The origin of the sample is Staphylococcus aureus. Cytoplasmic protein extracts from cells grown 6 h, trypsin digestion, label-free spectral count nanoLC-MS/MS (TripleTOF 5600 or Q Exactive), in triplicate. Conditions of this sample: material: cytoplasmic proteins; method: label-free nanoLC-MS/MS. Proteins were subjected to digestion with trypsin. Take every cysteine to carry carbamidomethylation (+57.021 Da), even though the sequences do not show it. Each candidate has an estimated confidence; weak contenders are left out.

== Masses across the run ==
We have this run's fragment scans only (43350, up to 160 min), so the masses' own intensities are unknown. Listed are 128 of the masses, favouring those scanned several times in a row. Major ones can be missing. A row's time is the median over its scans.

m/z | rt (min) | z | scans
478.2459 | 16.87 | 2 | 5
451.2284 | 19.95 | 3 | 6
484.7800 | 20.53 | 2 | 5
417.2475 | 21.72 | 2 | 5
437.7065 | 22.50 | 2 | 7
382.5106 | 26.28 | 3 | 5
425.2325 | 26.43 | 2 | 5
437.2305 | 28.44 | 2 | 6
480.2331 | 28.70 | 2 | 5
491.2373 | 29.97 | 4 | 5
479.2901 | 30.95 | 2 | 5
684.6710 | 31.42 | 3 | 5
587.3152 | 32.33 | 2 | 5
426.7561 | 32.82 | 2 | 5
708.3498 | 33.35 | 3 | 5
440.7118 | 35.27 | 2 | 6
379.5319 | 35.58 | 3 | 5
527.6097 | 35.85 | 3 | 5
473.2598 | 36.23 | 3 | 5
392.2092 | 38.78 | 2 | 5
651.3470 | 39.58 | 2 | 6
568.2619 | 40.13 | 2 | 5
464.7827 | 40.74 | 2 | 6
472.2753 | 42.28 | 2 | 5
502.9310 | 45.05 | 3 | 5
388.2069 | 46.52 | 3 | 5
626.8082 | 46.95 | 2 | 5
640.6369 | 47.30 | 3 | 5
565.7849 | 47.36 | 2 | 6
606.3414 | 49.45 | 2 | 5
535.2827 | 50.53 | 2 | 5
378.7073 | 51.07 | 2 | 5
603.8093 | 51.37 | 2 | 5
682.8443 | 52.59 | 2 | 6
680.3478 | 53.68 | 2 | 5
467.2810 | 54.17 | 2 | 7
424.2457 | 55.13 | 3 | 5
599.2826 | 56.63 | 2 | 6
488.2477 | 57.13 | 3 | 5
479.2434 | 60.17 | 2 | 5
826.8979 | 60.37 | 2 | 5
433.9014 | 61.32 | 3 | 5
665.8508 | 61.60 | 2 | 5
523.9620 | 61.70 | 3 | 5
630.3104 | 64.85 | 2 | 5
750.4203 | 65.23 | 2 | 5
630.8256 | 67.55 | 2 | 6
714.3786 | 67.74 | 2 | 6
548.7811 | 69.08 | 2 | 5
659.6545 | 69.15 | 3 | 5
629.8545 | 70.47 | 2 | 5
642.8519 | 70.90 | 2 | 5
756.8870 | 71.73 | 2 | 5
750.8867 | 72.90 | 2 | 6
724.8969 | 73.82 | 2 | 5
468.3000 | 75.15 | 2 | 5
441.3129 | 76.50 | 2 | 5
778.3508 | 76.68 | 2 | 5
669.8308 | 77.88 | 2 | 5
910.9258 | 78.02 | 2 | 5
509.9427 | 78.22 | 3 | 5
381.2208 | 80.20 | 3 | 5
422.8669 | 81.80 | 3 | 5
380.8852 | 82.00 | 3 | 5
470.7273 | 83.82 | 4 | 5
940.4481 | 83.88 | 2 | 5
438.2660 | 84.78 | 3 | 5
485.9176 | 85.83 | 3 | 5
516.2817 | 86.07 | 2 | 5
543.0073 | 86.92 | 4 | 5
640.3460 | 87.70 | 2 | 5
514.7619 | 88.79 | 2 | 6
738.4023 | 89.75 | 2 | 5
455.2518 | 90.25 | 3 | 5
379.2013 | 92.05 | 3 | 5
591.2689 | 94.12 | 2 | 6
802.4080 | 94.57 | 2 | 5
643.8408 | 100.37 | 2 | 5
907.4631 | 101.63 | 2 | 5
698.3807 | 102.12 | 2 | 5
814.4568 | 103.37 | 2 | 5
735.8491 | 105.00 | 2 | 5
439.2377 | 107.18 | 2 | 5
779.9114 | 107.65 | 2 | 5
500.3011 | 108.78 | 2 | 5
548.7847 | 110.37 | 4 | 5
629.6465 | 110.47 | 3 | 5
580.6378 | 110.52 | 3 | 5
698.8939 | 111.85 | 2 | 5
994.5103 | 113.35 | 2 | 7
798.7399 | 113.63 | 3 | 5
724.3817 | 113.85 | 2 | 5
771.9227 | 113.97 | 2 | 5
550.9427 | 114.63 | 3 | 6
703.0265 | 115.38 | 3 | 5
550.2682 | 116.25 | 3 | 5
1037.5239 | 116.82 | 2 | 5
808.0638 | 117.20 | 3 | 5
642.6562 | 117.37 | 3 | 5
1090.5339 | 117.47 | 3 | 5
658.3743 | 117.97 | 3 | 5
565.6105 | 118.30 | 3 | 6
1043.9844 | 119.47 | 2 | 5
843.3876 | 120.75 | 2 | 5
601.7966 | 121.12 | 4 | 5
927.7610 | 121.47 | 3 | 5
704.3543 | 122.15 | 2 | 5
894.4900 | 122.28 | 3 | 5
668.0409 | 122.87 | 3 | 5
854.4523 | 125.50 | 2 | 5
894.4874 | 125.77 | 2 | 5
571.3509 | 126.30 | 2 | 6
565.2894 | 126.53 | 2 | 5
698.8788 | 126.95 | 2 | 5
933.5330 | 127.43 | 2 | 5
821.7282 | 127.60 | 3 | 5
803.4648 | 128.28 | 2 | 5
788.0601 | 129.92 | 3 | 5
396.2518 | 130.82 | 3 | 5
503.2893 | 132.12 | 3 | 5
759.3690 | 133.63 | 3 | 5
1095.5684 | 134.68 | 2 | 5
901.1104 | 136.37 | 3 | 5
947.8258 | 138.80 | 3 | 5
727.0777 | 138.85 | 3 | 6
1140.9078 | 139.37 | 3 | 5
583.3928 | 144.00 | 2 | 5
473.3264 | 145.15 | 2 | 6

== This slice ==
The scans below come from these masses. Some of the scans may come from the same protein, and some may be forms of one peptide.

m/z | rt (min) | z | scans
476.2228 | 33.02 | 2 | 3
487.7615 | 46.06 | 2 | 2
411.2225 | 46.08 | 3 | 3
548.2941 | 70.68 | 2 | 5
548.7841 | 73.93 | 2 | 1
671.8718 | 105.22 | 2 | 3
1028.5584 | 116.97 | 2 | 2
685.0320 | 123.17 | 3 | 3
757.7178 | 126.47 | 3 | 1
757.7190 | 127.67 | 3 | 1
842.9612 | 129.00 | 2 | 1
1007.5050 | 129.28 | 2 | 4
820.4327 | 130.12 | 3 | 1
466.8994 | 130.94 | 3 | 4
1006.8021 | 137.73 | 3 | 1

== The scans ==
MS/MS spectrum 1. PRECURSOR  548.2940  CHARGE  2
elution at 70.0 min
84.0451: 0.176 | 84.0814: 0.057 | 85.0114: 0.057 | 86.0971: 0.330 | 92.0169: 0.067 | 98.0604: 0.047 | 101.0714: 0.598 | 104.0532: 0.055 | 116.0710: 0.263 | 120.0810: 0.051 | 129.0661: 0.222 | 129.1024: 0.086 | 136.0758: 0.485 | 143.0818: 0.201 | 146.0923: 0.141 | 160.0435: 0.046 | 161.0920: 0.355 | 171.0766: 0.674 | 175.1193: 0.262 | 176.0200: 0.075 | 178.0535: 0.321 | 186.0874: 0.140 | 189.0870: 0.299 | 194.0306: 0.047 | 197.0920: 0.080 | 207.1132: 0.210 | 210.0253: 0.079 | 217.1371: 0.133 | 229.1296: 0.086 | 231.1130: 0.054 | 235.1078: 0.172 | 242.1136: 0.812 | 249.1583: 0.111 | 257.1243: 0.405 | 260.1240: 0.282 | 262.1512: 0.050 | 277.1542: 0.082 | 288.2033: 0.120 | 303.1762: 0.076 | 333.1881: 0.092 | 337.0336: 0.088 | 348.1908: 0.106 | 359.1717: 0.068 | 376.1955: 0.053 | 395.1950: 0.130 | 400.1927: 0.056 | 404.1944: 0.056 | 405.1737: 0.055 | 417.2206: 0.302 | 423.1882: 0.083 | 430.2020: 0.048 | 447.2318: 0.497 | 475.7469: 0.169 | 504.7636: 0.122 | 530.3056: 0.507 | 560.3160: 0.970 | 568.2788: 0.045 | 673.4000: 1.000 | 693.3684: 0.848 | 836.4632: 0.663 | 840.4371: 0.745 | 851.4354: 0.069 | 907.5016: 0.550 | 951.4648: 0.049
Fragment matches: {"86.0971": "imm. L/I", "136.0758": "imm. Y", "161.0920": "a2", "171.0766": "b2-H2O", "175.1193": "y1", "186.0874": "NA internal", "189.0870": "b2", "207.1132": "AY-CO internal", "235.1078": "AY internal", "242.1136": "b3-H2O", "249.1583": "YL-CO internal", "260.1240": "b3", "262.1512": "y2", "277.1542": "YL internal", "333.1881": "y3", "348.1908": "AYL internal", "395.1950": "a4", "405.1737": "b4-H2O", "423.1882": "b4", "430.2020": "y4-NH3", "447.2318": "y4", "560.3160": "y5", "673.4000": "y6", "836.4632": "y7", "907.5016": "y8"}
Putative IDs:
#1 STAYLINASR [almost certain]
Protein: a variant or close relative of Putative 2-hydroxyacid dehydrogenase SAV2305 (SAV2305, Q99RW8)
Probably co-isolated: AGQFYINQR (2+), giving b2 129.0661, b3 257.1243, y2 303.1762, b4 404.1944, y3 417.2206, y4 530.3056, y5 693.3684, y6 840.4371

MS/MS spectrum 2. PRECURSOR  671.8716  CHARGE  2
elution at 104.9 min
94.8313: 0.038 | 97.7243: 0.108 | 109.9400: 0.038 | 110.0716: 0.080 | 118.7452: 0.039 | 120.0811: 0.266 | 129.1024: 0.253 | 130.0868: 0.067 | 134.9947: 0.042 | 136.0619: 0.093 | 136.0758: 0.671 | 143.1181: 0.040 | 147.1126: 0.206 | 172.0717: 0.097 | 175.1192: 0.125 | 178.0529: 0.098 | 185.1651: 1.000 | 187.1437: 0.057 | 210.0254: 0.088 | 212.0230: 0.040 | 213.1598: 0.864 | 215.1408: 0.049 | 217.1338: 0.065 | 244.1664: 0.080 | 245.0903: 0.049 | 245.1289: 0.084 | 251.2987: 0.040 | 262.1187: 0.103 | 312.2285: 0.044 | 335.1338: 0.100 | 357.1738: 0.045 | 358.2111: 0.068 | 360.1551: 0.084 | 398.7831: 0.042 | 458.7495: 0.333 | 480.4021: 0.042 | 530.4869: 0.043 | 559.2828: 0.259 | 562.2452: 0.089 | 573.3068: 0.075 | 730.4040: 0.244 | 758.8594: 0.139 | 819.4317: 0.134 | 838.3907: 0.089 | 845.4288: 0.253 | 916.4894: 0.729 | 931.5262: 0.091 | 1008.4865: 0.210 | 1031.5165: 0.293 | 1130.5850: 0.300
Fragment matches: {"120.0811": "imm. F", "129.1024": "y1-H2O", "130.0868": "y1-NH3", "147.1126": "y1", "185.1651": "a2", "213.1598": "b2", "217.1338": "PF-CO internal", "244.1664": "y2", "245.1289": "PF internal", "312.2285": "b3", "358.2111": "y3", "360.1551": "DPF internal", "458.7495": "y8^2", "559.2828": "y5", "819.4317": "y7", "916.4894": "y8", "1031.5165": "y9", "1130.5850": "y10"}
Putative IDs:
#1 VIVDPFISNNPK [almost certain]
Protein: UPF0173 metal-dependent hydrolase SAV1707 (SAV1707, P67325)

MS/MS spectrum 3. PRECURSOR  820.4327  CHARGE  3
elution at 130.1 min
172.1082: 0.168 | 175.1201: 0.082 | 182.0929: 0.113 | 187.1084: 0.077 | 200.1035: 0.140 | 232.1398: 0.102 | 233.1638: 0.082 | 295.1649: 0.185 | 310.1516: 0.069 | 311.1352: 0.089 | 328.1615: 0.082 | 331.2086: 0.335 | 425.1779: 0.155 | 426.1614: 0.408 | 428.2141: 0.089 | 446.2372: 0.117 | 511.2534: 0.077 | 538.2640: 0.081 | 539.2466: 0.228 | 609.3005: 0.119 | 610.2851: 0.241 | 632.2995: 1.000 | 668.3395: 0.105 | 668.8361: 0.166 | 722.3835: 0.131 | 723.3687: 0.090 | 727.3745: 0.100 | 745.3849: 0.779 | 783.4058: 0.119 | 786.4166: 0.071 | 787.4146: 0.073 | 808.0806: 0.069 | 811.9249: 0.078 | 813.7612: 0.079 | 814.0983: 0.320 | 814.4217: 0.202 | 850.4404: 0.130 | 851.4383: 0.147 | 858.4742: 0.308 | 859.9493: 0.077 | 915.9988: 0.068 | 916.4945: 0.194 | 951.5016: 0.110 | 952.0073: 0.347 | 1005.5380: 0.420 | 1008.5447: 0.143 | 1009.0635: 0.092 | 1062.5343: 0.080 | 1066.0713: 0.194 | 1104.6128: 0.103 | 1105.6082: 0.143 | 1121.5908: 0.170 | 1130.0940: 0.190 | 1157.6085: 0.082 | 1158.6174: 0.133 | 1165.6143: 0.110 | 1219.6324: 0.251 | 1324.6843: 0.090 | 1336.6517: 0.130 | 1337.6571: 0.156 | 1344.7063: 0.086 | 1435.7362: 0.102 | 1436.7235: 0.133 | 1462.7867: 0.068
Fragment matches: -
Putative IDs: no confident match

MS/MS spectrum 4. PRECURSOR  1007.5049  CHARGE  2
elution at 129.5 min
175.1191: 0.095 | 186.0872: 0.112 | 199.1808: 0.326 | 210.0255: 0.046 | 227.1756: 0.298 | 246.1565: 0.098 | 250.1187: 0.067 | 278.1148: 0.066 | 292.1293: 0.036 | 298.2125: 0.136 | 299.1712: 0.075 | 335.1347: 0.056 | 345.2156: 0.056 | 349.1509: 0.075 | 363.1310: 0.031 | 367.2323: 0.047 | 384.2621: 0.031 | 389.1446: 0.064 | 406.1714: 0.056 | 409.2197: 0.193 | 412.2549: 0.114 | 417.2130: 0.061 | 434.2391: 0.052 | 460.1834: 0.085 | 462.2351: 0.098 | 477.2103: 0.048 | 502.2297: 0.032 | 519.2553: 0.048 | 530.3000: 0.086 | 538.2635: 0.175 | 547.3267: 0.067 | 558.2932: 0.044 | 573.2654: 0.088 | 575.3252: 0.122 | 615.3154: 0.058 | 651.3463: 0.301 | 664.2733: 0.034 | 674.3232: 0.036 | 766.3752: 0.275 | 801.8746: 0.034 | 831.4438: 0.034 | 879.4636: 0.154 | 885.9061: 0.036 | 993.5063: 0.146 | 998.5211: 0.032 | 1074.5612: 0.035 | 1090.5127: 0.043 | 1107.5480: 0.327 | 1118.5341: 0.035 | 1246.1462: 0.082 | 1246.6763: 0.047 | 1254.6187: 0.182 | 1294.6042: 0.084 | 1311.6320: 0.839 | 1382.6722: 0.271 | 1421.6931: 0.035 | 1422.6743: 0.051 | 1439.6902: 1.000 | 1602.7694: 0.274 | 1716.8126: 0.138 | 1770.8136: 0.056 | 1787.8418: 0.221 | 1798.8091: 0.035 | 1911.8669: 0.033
Fragment matches: {"175.1191": "y1", "186.0872": "AN internal", "199.1808": "a2", "227.1756": "b2", "246.1565": "y2", "250.1187": "NY-CO internal", "278.1148": "NY internal", "292.1293": "YGA internal", "298.2125": "b3", "299.1712": "IAN internal", "335.1347": "NYG internal", "349.1509": "ANY internal", "384.2621": "a4", "406.1714": "ANYG internal", "409.2197": "y3", "412.2549": "b4", "462.2351": "IANY internal", "538.2635": "y4", "547.3267": "a5", "558.2932": "b5-NH3", "575.3252": "b5", "615.3154": "b6-NH3", "651.3463": "y5", "766.3752": "y6", "801.8746": "y14^2", "879.4636": "y7", "885.9061": "y16-NH3^2", "993.5063": "y8", "1090.5127": "y9-NH3", "1107.5480": "y9", "1118.5341": "b11-NH3", "1254.6187": "y10", "1294.6042": "y11-NH3", "1311.6320": "y11", "1382.6722": "y12", "1421.6931": "y13-H2O", "1422.6743": "y13-NH3", "1439.6902": "y13", "1602.7694": "y14", "1716.8126": "y15", "1770.8136": "y16-NH3", "1787.8418": "y16"}
Putative IDs:
#1 IIANYGAGFNNIDIEYAR [almost certain]
Protein: Putative 2-hydroxyacid dehydrogenase SAV2305 (SAV2305, Q99RW8)

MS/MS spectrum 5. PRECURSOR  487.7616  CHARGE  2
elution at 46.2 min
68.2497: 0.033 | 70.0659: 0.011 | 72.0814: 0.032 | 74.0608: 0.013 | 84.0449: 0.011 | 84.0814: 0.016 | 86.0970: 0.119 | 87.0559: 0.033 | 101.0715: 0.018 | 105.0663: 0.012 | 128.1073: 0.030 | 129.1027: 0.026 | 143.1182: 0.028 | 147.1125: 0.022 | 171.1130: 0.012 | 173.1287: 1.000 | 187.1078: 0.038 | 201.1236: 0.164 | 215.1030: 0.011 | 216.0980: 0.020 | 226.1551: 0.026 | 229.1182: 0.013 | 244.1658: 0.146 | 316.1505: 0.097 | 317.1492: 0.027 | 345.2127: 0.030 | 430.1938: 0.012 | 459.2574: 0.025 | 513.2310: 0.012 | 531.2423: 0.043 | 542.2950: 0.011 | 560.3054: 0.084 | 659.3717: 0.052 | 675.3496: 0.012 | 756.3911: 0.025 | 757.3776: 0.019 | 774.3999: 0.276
Fragment matches: {"70.0659": "imm. P", "72.0814": "imm. V", "74.0608": "imm. T", "84.0814": "imm. K-NH3", "86.0970": "imm. L/I", "87.0559": "imm. N", "129.1027": "y1-H2O", "147.1125": "y1", "173.1287": "a2", "187.1078": "DV-CO internal", "201.1236": "b2", "215.1030": "DV internal", "216.0980": "TN internal", "226.1551": "y2-H2O", "229.1182": "ID internal", "244.1658": "y2", "316.1505": "b3", "345.2127": "y3", "430.1938": "DVTN internal", "459.2574": "y4", "542.2950": "y5-H2O", "560.3054": "y5", "659.3717": "y6", "756.3911": "y7-H2O", "757.3776": "y7-NH3", "774.3999": "y7"}
Putative IDs:
#1 SIDVTNTPK [almost certain]
Protein: Putative 2-hydroxyacid dehydrogenase SAV2305 (SAV2305, Q99RW8)

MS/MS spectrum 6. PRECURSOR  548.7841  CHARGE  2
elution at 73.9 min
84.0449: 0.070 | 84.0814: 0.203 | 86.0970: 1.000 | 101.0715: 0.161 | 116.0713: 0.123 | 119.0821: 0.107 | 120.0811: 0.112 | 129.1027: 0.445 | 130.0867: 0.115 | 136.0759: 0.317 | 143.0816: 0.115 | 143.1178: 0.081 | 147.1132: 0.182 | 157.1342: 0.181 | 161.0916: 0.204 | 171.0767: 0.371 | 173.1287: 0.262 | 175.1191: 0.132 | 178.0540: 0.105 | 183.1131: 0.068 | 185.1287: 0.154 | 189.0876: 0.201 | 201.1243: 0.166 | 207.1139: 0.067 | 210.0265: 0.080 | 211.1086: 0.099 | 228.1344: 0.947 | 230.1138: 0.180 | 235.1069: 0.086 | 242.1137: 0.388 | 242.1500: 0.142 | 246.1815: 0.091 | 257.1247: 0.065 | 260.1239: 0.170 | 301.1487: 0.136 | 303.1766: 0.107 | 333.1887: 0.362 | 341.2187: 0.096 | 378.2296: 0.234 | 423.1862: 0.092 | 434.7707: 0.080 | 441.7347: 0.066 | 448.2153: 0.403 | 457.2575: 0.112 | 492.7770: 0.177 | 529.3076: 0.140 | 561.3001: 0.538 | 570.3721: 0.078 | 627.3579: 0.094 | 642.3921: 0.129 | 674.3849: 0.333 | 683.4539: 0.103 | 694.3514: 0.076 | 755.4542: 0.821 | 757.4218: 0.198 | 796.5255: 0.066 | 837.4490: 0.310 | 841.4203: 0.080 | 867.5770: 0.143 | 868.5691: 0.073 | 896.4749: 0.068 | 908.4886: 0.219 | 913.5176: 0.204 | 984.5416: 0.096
Relative to scan 1, this peptide measures about 0.98 Da heavier. Recurring here: that scan's b2, b3, b4, y1 and y3. Moved by the same mass: scan 1's y4 to 448.2153, y5 to 561.3001, y6 to 674.3849, y7 to 837.4490, y8 to 908.4886.
Fragment matches: {"86.0970": "imm. L/I", "136.0759": "imm. Y", "161.0916": "a2", "171.0767": "b2-H2O", "175.1191": "y1", "189.0876": "b2", "242.1137": "b3-H2O", "260.1239": "b3", "333.1887": "y3", "423.1862": "b4", "448.2153": "y4", "561.3001": "y5", "674.3849": "y6", "837.4490": "y7", "908.4886": "y8"}
Putative IDs:
#1 STAYLIN[Deamidated]ASR [almost certain]
Protein: a variant or close relative of Putative 2-hydroxyacid dehydrogenase SAV2305 (SAV2305, Q99RW8)

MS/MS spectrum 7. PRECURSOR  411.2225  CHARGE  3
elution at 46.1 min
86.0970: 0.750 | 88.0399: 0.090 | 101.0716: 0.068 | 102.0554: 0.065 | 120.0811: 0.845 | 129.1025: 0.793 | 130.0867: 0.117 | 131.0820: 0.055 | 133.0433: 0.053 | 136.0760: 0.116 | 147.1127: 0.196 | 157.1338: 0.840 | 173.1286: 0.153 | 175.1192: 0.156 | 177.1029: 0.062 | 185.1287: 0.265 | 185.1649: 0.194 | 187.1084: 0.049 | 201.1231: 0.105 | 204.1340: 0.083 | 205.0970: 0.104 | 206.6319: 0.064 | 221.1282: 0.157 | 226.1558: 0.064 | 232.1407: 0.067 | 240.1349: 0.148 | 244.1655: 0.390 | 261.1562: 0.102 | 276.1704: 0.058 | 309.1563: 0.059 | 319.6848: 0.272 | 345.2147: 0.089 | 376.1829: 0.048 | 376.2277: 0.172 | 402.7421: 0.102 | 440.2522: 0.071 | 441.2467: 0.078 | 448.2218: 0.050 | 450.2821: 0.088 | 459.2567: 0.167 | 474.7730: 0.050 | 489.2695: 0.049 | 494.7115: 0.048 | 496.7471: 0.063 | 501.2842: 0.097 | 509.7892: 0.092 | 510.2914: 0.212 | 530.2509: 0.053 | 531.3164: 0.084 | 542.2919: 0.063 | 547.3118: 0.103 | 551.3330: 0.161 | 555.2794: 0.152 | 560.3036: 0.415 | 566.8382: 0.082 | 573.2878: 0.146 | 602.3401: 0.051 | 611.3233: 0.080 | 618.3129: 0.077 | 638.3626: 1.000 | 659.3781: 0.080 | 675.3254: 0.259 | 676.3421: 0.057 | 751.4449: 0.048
Relative to scan 5, the neutral mass is about 257.14 Da heavier. The peaks in common include that scan's y1, y2, y3, y4, y5 and y6. Shifted by that mass: scan 5's b3 to 573.2878 (b5 here).
Fragment matches: {"86.0970": "imm. L/I", "88.0399": "imm. D", "102.0554": "a1", "129.1025": "y1-H2O", "130.0867": "y1-NH3", "147.1127": "y1", "221.1282": "y4-H2O^2", "226.1558": "y2-H2O", "240.1349": "b2-H2O", "244.1655": "y2", "345.2147": "y3", "440.2522": "b4-H2O", "441.2467": "y4-H2O", "459.2567": "y4", "542.2919": "y5-H2O", "555.2794": "b5-H2O", "560.3036": "y5", "573.2878": "b5", "659.3781": "y6"}
Putative IDs:
#1 EKSIDVTNTPK [almost certain]
Protein: Putative 2-hydroxyacid dehydrogenase SAV2305 (SAV2305, Q99RW8)

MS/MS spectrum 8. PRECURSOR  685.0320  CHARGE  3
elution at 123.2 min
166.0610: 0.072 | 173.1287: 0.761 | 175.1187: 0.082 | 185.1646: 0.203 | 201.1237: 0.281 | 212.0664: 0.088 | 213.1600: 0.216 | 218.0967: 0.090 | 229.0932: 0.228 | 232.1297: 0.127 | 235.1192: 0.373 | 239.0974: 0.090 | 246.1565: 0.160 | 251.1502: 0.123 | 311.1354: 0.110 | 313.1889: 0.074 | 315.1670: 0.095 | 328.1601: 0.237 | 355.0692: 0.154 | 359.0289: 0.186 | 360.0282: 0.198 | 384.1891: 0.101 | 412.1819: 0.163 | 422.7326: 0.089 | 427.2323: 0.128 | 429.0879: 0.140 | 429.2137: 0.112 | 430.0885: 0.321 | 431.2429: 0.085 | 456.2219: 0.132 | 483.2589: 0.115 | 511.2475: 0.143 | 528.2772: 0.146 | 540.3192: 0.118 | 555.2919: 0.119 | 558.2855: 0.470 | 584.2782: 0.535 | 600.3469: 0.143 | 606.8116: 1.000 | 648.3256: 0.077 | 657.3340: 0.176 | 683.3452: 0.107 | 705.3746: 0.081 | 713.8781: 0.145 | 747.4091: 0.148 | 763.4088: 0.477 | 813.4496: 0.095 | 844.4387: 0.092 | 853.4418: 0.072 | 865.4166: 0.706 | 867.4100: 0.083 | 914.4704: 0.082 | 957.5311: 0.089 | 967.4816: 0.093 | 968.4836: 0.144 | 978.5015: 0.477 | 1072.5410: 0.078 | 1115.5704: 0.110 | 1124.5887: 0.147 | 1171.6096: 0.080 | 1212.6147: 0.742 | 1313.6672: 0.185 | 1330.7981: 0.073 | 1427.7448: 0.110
Fragment matches: {"173.1287": "a2", "175.1187": "y1", "185.1646": "VL-CO internal", "201.1237": "b2", "213.1600": "VL internal", "229.0932": "NN internal", "235.1192": "PH internal", "246.1565": "y2", "251.1502": "HI internal", "313.1889": "NVV internal", "315.1670": "b3", "328.1601": "NNV internal", "412.1819": "b4-NH3", "427.2323": "NNVV internal", "429.2137": "b4", "511.2475": "b5-NH3", "528.2772": "b5", "558.2855": "y10^2", "606.8116": "y11^2", "648.3256": "y12-H2O^2", "657.3340": "y12^2", "713.8781": "y13^2", "763.4088": "y14^2", "865.4166": "y8", "978.5015": "y9", "1115.5704": "y10", "1212.6147": "y11", "1313.6672": "y12"}
Putative IDs:
#1 SLNNVVLTPHIGNATFEAR [almost certain]
Protein: Putative 2-hydroxyacid dehydrogenase SAV2305 (SAV2305, Q99RW8)

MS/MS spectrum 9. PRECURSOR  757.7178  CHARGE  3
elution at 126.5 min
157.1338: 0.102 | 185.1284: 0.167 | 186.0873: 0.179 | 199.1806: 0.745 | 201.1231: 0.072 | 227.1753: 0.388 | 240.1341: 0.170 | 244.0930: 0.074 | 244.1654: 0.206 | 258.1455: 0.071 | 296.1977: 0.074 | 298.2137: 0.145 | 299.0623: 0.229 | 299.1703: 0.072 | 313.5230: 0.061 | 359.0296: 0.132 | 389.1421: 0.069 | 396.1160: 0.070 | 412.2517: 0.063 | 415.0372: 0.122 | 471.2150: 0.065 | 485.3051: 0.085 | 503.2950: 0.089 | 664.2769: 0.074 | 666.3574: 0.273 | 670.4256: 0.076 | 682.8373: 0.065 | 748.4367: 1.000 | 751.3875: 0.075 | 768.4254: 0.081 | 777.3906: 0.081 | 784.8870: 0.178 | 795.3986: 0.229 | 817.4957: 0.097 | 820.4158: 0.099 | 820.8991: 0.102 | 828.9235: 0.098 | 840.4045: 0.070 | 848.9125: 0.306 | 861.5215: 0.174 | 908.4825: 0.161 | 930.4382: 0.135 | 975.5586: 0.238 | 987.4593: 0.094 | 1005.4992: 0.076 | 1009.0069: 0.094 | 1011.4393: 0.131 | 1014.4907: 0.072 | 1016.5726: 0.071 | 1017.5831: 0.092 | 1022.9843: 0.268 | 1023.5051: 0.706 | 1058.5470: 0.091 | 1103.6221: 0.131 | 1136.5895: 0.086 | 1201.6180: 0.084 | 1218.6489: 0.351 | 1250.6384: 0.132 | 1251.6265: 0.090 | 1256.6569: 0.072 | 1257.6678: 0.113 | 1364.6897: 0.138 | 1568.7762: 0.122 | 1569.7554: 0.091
Against scan 4, the neutral mass is about 257.14 Da heavier. Recurring here: scan 4's b2, b3 and b4. Moved by the same mass: that scan's y2 to 503.2950 (y4 here), y3 to 666.3574 (y5 here), y4 to 795.3986 (y6 here), y5 to 908.4825 (y7 here), y6 to 1023.5051 (y8 here).
Fragment matches: {"157.1338": "IA-CO internal", "185.1284": "IA internal", "186.0873": "AN internal", "199.1806": "a2", "227.1753": "b2", "258.1455": "y2-H2O", "298.2137": "b3", "299.1703": "IAN internal", "412.2517": "b4", "503.2950": "y4", "666.3574": "y5", "682.8373": "y11^2", "777.3906": "y6-H2O", "784.8870": "y13^2", "795.3986": "y6", "820.4158": "y14^2", "840.4045": "y15-NH3^2", "848.9125": "y15^2", "908.4825": "y7", "930.4382": "y16^2", "987.4593": "y17^2", "1005.4992": "y8-H2O", "1014.4907": "y18-NH3^2", "1022.9843": "y18^2", "1023.5051": "y8", "1136.5895": "y9", "1250.6384": "y10", "1364.6897": "y11", "1568.7762": "y13"}
Putative IDs:
#1 IIANYGAGFNNIDIEYAREK [almost certain]
Protein: Putative 2-hydroxyacid dehydrogenase SAV2305 (SAV2305, Q99RW8)

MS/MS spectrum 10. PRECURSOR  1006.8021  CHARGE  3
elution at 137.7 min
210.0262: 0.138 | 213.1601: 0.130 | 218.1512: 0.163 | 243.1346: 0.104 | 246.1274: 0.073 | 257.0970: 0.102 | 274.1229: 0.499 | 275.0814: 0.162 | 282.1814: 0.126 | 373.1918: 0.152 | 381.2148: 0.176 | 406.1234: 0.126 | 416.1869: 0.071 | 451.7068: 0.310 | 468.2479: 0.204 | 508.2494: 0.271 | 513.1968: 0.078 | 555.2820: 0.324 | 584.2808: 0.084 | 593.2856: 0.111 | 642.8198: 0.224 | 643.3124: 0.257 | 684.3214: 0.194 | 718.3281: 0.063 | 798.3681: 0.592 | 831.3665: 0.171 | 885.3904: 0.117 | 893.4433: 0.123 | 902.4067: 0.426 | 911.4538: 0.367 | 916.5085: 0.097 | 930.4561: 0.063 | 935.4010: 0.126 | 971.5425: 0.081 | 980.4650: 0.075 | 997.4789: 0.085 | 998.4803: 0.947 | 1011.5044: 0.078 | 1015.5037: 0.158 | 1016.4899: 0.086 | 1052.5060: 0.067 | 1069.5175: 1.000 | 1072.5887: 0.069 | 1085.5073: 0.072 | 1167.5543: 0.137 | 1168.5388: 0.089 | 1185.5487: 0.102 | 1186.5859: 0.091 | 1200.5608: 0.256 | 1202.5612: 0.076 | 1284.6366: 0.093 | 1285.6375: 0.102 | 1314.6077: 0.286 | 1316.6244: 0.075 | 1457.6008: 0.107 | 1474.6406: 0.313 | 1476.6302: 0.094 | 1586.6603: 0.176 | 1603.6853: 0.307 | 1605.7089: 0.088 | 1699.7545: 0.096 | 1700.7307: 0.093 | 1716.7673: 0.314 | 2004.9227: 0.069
Fragment matches: {"213.1601": "VL internal", "218.1512": "y2", "243.1346": "LE internal", "246.1274": "a2", "274.1229": "b2", "275.0814": "CN internal", "373.1918": "b3", "381.2148": "y3", "406.1234": "CNM internal", "468.2479": "y4", "555.2820": "y5", "684.3214": "y6", "798.3681": "y7", "831.3665": "b8", "885.3904": "b9-NH3", "893.4433": "y8-H2O", "902.4067": "b9", "911.4538": "y8", "980.4650": "y9-H2O", "997.4789": "b10-H2O", "998.4803": "y9", "1015.5037": "b10", "1052.5060": "y10-NH3", "1069.5175": "y10", "1085.5073": "b11-NH3", "1185.5487": "b12-H2O", "1200.5608": "y11", "1284.6366": "b13-H2O", "1285.6375": "b13-H2O+i", "1314.6077": "y12", "1457.6008": "y13-NH3", "1474.6406": "y13", "1586.6603": "y14-NH3", "1603.6853": "y14", "1699.7545": "y15-NH3", "1716.7673": "y15"}
Putative IDs:
#1 ICVN[Deamidated]GTANALSTVLECNMASLNESSYAK [highly likely]
#2 ICVNGTAN[Deamidated]ALSTVLECNMASLNESSYAK [less likely]
The site of the modification is ambiguous.
Protein: 2-dehydropantoate 2-reductase (panE_2, A0A8G2I004)

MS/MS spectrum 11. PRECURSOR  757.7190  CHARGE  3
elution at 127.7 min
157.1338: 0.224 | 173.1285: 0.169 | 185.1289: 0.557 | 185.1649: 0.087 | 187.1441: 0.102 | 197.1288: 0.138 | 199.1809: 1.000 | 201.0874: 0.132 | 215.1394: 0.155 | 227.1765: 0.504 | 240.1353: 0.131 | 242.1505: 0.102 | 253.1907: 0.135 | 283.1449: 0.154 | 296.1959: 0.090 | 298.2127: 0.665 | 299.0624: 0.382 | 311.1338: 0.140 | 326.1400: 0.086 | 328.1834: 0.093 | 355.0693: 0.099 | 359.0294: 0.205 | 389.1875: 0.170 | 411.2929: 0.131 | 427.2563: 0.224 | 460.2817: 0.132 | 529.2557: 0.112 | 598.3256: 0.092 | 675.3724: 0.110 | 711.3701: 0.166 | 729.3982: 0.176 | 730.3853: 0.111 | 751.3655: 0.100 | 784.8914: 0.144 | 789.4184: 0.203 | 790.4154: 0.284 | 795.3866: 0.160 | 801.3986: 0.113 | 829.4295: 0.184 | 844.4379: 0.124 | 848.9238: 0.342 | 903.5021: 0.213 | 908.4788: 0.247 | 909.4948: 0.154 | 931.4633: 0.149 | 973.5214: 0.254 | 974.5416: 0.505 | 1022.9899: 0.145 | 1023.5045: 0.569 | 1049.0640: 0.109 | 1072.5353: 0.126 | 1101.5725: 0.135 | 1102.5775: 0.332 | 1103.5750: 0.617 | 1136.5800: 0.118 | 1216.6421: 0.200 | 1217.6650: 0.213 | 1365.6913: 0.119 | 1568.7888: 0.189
The same precursor as scan 9. The peaks in common include that scan's y6, y7, y8, y9, y13, y13^2, y15^2 and y18^2.
Fragment matches: {"199.1809": "a2", "227.1765": "b2", "298.2127": "b3", "784.8914": "y13^2", "795.3866": "y6", "848.9238": "y15^2", "908.4788": "y7", "1022.9899": "y18^2", "1023.5045": "y8", "1136.5800": "y9", "1568.7888": "y13"}
Putative IDs:
#1 IIANYGAGFNNIDIEYAREK [highly likely]
Protein: Putative 2-hydroxyacid dehydrogenase SAV2305 (SAV2305, Q99RW8)

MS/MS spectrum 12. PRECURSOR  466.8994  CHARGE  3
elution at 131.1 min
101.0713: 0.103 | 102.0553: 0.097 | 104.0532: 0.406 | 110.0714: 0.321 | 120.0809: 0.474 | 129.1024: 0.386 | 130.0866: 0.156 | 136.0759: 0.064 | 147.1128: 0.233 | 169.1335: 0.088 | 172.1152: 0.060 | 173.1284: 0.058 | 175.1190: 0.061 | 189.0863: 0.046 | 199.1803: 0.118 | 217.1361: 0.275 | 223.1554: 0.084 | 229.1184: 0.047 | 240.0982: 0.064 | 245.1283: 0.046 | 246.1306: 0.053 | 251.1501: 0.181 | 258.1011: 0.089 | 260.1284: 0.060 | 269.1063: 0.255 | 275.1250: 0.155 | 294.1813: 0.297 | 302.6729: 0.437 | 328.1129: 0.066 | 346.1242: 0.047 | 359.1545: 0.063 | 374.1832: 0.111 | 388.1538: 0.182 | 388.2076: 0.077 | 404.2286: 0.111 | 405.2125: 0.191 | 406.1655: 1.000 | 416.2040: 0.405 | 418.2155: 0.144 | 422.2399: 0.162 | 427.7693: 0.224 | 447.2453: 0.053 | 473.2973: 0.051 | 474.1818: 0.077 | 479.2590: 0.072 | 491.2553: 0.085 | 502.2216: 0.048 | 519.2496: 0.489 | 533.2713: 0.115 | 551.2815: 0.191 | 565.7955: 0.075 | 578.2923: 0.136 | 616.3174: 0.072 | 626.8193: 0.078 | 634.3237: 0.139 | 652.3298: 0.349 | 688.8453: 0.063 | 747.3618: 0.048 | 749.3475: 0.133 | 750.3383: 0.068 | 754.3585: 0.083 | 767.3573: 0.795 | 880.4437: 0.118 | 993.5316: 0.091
Fragment matches: {"101.0713": "imm. Q", "102.0553": "imm. E", "104.0532": "imm. M", "110.0714": "imm. H", "120.0809": "imm. F", "129.1024": "y1-H2O", "130.0866": "y1-NH3", "147.1128": "y1", "223.1554": "HL-CO internal", "229.1184": "ID internal", "251.1501": "HL internal", "260.1284": "b4^2", "269.1063": "b2", "275.1250": "HH internal", "294.1813": "y2", "328.1129": "DTE-H2O internal", "346.1242": "DTE internal", "359.1545": "TEQ internal", "374.1832": "b6^2", "388.1538": "b3-H2O", "388.2076": "HHL internal", "404.2286": "y3-H2O", "405.2125": "y3-NH3", "406.1655": "b3", "422.2399": "y3", "474.1818": "DTEQ internal", "479.2590": "HLID internal", "491.2553": "a4", "519.2496": "b4", "533.2713": "y4-H2O", "551.2815": "y4", "565.7955": "y9^2", "634.3237": "y10^2", "652.3298": "y5", "747.3618": "b6", "749.3475": "y6-H2O", "767.3573": "y6", "880.4437": "y7", "993.5316": "y8"}
Putative IDs:
#1 MHHLIDTEQFK [almost certain]
Protein: Putative 2-hydroxyacid dehydrogenase SAV2305 (SAV2305, Q99RW8)

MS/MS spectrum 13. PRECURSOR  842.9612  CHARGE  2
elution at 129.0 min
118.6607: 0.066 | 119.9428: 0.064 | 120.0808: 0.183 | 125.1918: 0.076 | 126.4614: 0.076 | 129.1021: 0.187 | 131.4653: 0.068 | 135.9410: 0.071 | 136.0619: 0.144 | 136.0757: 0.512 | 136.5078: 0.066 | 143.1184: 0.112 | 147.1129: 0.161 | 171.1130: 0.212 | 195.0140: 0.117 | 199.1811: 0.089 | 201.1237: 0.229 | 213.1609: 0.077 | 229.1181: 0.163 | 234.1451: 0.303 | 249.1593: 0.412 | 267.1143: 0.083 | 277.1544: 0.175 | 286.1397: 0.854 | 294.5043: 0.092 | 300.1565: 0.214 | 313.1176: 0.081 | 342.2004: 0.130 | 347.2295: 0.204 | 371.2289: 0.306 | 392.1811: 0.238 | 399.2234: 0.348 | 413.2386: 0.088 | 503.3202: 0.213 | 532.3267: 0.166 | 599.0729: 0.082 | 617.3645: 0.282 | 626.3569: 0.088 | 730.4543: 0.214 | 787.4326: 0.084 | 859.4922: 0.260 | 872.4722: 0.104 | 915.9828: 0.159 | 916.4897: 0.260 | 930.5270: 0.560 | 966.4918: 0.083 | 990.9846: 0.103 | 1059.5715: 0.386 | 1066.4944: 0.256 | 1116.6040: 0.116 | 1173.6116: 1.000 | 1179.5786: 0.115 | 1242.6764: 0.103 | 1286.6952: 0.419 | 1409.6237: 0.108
Fragment matches: {"129.1021": "y1-H2O", "143.1184": "a2", "147.1129": "y1", "171.1130": "b2", "201.1237": "IS internal", "213.1609": "VI internal", "229.1181": "DL internal", "234.1451": "y2", "286.1397": "b3", "300.1565": "ADL internal", "342.2004": "DLL internal", "347.2295": "y3", "371.2289": "a4", "399.2234": "b4", "413.2386": "ADLL internal", "503.3202": "y5", "617.3645": "y6", "626.3569": "b6", "730.4543": "y7", "859.4922": "y8", "930.5270": "y9", "1059.5715": "y10", "1173.6116": "y11", "1286.6952": "y12"}
Putative IDs:
#1 VADLLNEAELNGVISK [almost certain]
Protein: 2-dehydropantoate 2-reductase (panE_2, A0A8G2I004)

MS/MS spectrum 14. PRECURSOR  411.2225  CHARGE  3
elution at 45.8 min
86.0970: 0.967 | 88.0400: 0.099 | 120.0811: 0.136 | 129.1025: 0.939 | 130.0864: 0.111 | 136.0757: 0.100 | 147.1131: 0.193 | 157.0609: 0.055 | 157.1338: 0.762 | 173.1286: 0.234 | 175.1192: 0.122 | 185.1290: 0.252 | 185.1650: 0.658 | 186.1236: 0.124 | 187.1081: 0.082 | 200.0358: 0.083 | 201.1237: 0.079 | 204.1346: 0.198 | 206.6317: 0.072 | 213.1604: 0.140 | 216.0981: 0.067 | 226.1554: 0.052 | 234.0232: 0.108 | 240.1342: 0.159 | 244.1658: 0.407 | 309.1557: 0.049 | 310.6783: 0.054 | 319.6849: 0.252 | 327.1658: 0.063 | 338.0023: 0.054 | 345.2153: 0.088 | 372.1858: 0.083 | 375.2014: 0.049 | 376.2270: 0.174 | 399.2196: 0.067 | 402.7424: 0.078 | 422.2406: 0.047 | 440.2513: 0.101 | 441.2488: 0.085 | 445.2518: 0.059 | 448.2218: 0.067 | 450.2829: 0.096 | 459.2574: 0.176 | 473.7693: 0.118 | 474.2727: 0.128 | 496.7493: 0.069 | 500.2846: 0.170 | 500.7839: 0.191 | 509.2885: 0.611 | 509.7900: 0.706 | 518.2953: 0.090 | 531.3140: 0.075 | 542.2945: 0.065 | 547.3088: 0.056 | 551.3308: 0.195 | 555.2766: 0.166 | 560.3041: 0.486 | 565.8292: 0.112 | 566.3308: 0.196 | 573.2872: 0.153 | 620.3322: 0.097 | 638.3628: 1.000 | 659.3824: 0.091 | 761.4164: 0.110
The same precursor as scan 7 and at about the same time. The peaks in common include scan 7's b5, y1, y2, y3, y4 and y5.
Fragment matches: {"86.0970": "imm. L/I", "88.0400": "imm. D", "129.1025": "y1-H2O", "130.0864": "y1-NH3", "147.1131": "y1", "226.1554": "y2-H2O", "240.1342": "b2-H2O", "244.1658": "y2", "327.1658": "b3-H2O", "345.2153": "y3", "440.2513": "b4-H2O", "441.2488": "y4-H2O", "459.2574": "y4", "542.2945": "y5-H2O", "555.2766": "b5-H2O", "560.3041": "y5", "573.2872": "b5"}
Putative IDs:
#1 EKSIDVTNTPK [almost certain]
Protein: Putative 2-hydroxyacid dehydrogenase SAV2305 (SAV2305, Q99RW8)

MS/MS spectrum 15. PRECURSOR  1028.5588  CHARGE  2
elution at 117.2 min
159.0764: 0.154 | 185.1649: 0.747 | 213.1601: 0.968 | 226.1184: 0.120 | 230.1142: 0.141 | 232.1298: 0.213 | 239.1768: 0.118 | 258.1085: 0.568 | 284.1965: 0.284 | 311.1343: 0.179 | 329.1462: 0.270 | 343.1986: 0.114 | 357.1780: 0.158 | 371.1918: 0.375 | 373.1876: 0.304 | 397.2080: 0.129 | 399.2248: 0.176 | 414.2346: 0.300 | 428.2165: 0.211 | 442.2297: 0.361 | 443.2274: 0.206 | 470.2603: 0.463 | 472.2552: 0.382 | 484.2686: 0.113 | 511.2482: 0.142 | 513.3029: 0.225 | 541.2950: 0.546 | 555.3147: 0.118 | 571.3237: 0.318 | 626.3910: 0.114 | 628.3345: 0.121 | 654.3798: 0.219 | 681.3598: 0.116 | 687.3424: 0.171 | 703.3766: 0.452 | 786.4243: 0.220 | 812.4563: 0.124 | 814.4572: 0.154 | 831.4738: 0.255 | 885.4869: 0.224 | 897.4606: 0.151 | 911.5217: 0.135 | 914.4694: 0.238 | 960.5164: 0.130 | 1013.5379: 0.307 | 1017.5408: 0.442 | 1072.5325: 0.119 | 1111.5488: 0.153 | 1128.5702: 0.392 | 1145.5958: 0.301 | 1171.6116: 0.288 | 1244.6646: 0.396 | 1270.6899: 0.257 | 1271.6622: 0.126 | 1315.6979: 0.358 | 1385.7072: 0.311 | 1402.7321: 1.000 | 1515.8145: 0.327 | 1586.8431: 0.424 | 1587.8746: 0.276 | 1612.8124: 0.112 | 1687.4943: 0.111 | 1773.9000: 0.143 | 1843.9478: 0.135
Fragment matches: {"159.0764": "SA internal", "185.1649": "a2", "213.1601": "b2", "226.1184": "PQ internal", "232.1298": "y2", "258.1085": "AN[Deamidated]A internal", "284.1965": "b3", "329.1462": "AN[Deamidated]AA internal", "343.1986": "AAIS internal", "357.1780": "VAN[Deamidated]A internal", "371.1918": "N[Deamidated]AAI internal", "373.1876": "PQF internal", "399.2248": "b4", "443.2274": "QGEK internal", "470.2603": "b5", "472.2552": "PQFV internal", "513.3029": "a6", "541.2950": "b6", "571.3237": "PQFVV internal", "626.3910": "a7", "654.3798": "b7", "703.3766": "y6", "812.4563": "b9", "831.4738": "y7", "911.5217": "b10", "960.5164": "y8", "1017.5408": "y9", "1128.5702": "y10-NH3", "1145.5958": "y10", "1244.6646": "y11", "1315.6979": "y12", "1385.7072": "y13-NH3", "1402.7321": "y13", "1515.8145": "y14", "1586.8431": "y15", "1843.9478": "y18"}
Putative IDs:
#1 IVAN[Deamidated]AAISAVQGEKPQFVVN [almost certain]
Protein: Putative 2-hydroxyacid dehydrogenase SAV2305 (SAV2305, Q99RW8)

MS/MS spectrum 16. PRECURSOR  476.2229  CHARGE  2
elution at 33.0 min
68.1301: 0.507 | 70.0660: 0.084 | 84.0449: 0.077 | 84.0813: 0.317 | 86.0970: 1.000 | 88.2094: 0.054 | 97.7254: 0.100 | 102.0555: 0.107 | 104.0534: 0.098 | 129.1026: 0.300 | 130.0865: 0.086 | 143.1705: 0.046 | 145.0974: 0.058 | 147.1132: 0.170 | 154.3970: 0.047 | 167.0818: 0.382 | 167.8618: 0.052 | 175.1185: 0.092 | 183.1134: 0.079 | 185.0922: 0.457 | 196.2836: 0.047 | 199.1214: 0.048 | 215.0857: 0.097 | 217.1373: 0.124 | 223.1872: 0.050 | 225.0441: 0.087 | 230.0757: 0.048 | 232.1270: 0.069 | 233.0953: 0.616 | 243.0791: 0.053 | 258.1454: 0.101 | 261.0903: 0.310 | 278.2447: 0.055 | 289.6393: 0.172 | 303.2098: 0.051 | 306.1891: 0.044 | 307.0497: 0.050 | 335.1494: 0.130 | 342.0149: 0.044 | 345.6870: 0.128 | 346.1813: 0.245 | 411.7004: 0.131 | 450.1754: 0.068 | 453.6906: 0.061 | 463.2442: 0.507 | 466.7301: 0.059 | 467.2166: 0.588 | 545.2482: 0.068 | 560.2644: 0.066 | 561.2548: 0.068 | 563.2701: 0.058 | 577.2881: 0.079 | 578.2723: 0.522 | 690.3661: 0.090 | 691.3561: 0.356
Fragment matches: -
Putative IDs: none found

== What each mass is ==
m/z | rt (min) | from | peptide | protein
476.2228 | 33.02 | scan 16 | unassigned | -
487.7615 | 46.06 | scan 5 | SIDVTNTPK | SAV2305
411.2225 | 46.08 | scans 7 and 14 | EKSIDVTNTPK | SAV2305
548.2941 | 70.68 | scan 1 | STAYLINASR | a variant or close relative of SAV2305
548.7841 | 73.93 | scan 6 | STAYLIN[Deamidated]ASR | a variant or close relative of SAV2305
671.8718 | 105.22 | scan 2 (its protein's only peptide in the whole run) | VIVDPFISNNPK | SAV1707 (rests on one peptide)
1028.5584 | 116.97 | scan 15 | IVAN[Deamidated]AAISAVQGEKPQFVVN | SAV2305
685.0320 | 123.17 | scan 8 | SLNNVVLTPHIGNATFEAR | SAV2305
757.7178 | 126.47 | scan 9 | IIANYGAGFNNIDIEYAREK | SAV2305
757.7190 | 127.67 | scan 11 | IIANYGAGFNNIDIEYAREK | SAV2305
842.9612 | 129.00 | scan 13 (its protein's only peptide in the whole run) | VADLLNEAELNGVISK | 2-dehydropantoate 2-reductase (A0A8G2I004) (rests on one peptide)
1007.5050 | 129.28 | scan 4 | IIANYGAGFNNIDIEYAR | SAV2305
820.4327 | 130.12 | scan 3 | unassigned | -
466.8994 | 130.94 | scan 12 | MHHLIDTEQFK | SAV2305
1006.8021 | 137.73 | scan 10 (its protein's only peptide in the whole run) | ICVN[Deamidated]GTANALSTVLECNMASLNESSYAK (site uncertain) | 2-dehydropantoate 2-reductase (A0A8G2I004) (rests on one peptide)

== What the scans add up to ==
- Scans 1, 4, 5, 6, 7, 8, 9, 11, 12, 14 and 15: 8 peptides of Putative 2-hydroxyacid dehydrogenase SAV2305 (SAV2305, Q99RW8) or of its close relatives.
- Scans 10 and 13: 2 peptides of 2-dehydropantoate 2-reductase (panE_2, A0A8G2I004). These scans cover residues 163-178 and 188-215 of its 311 residues.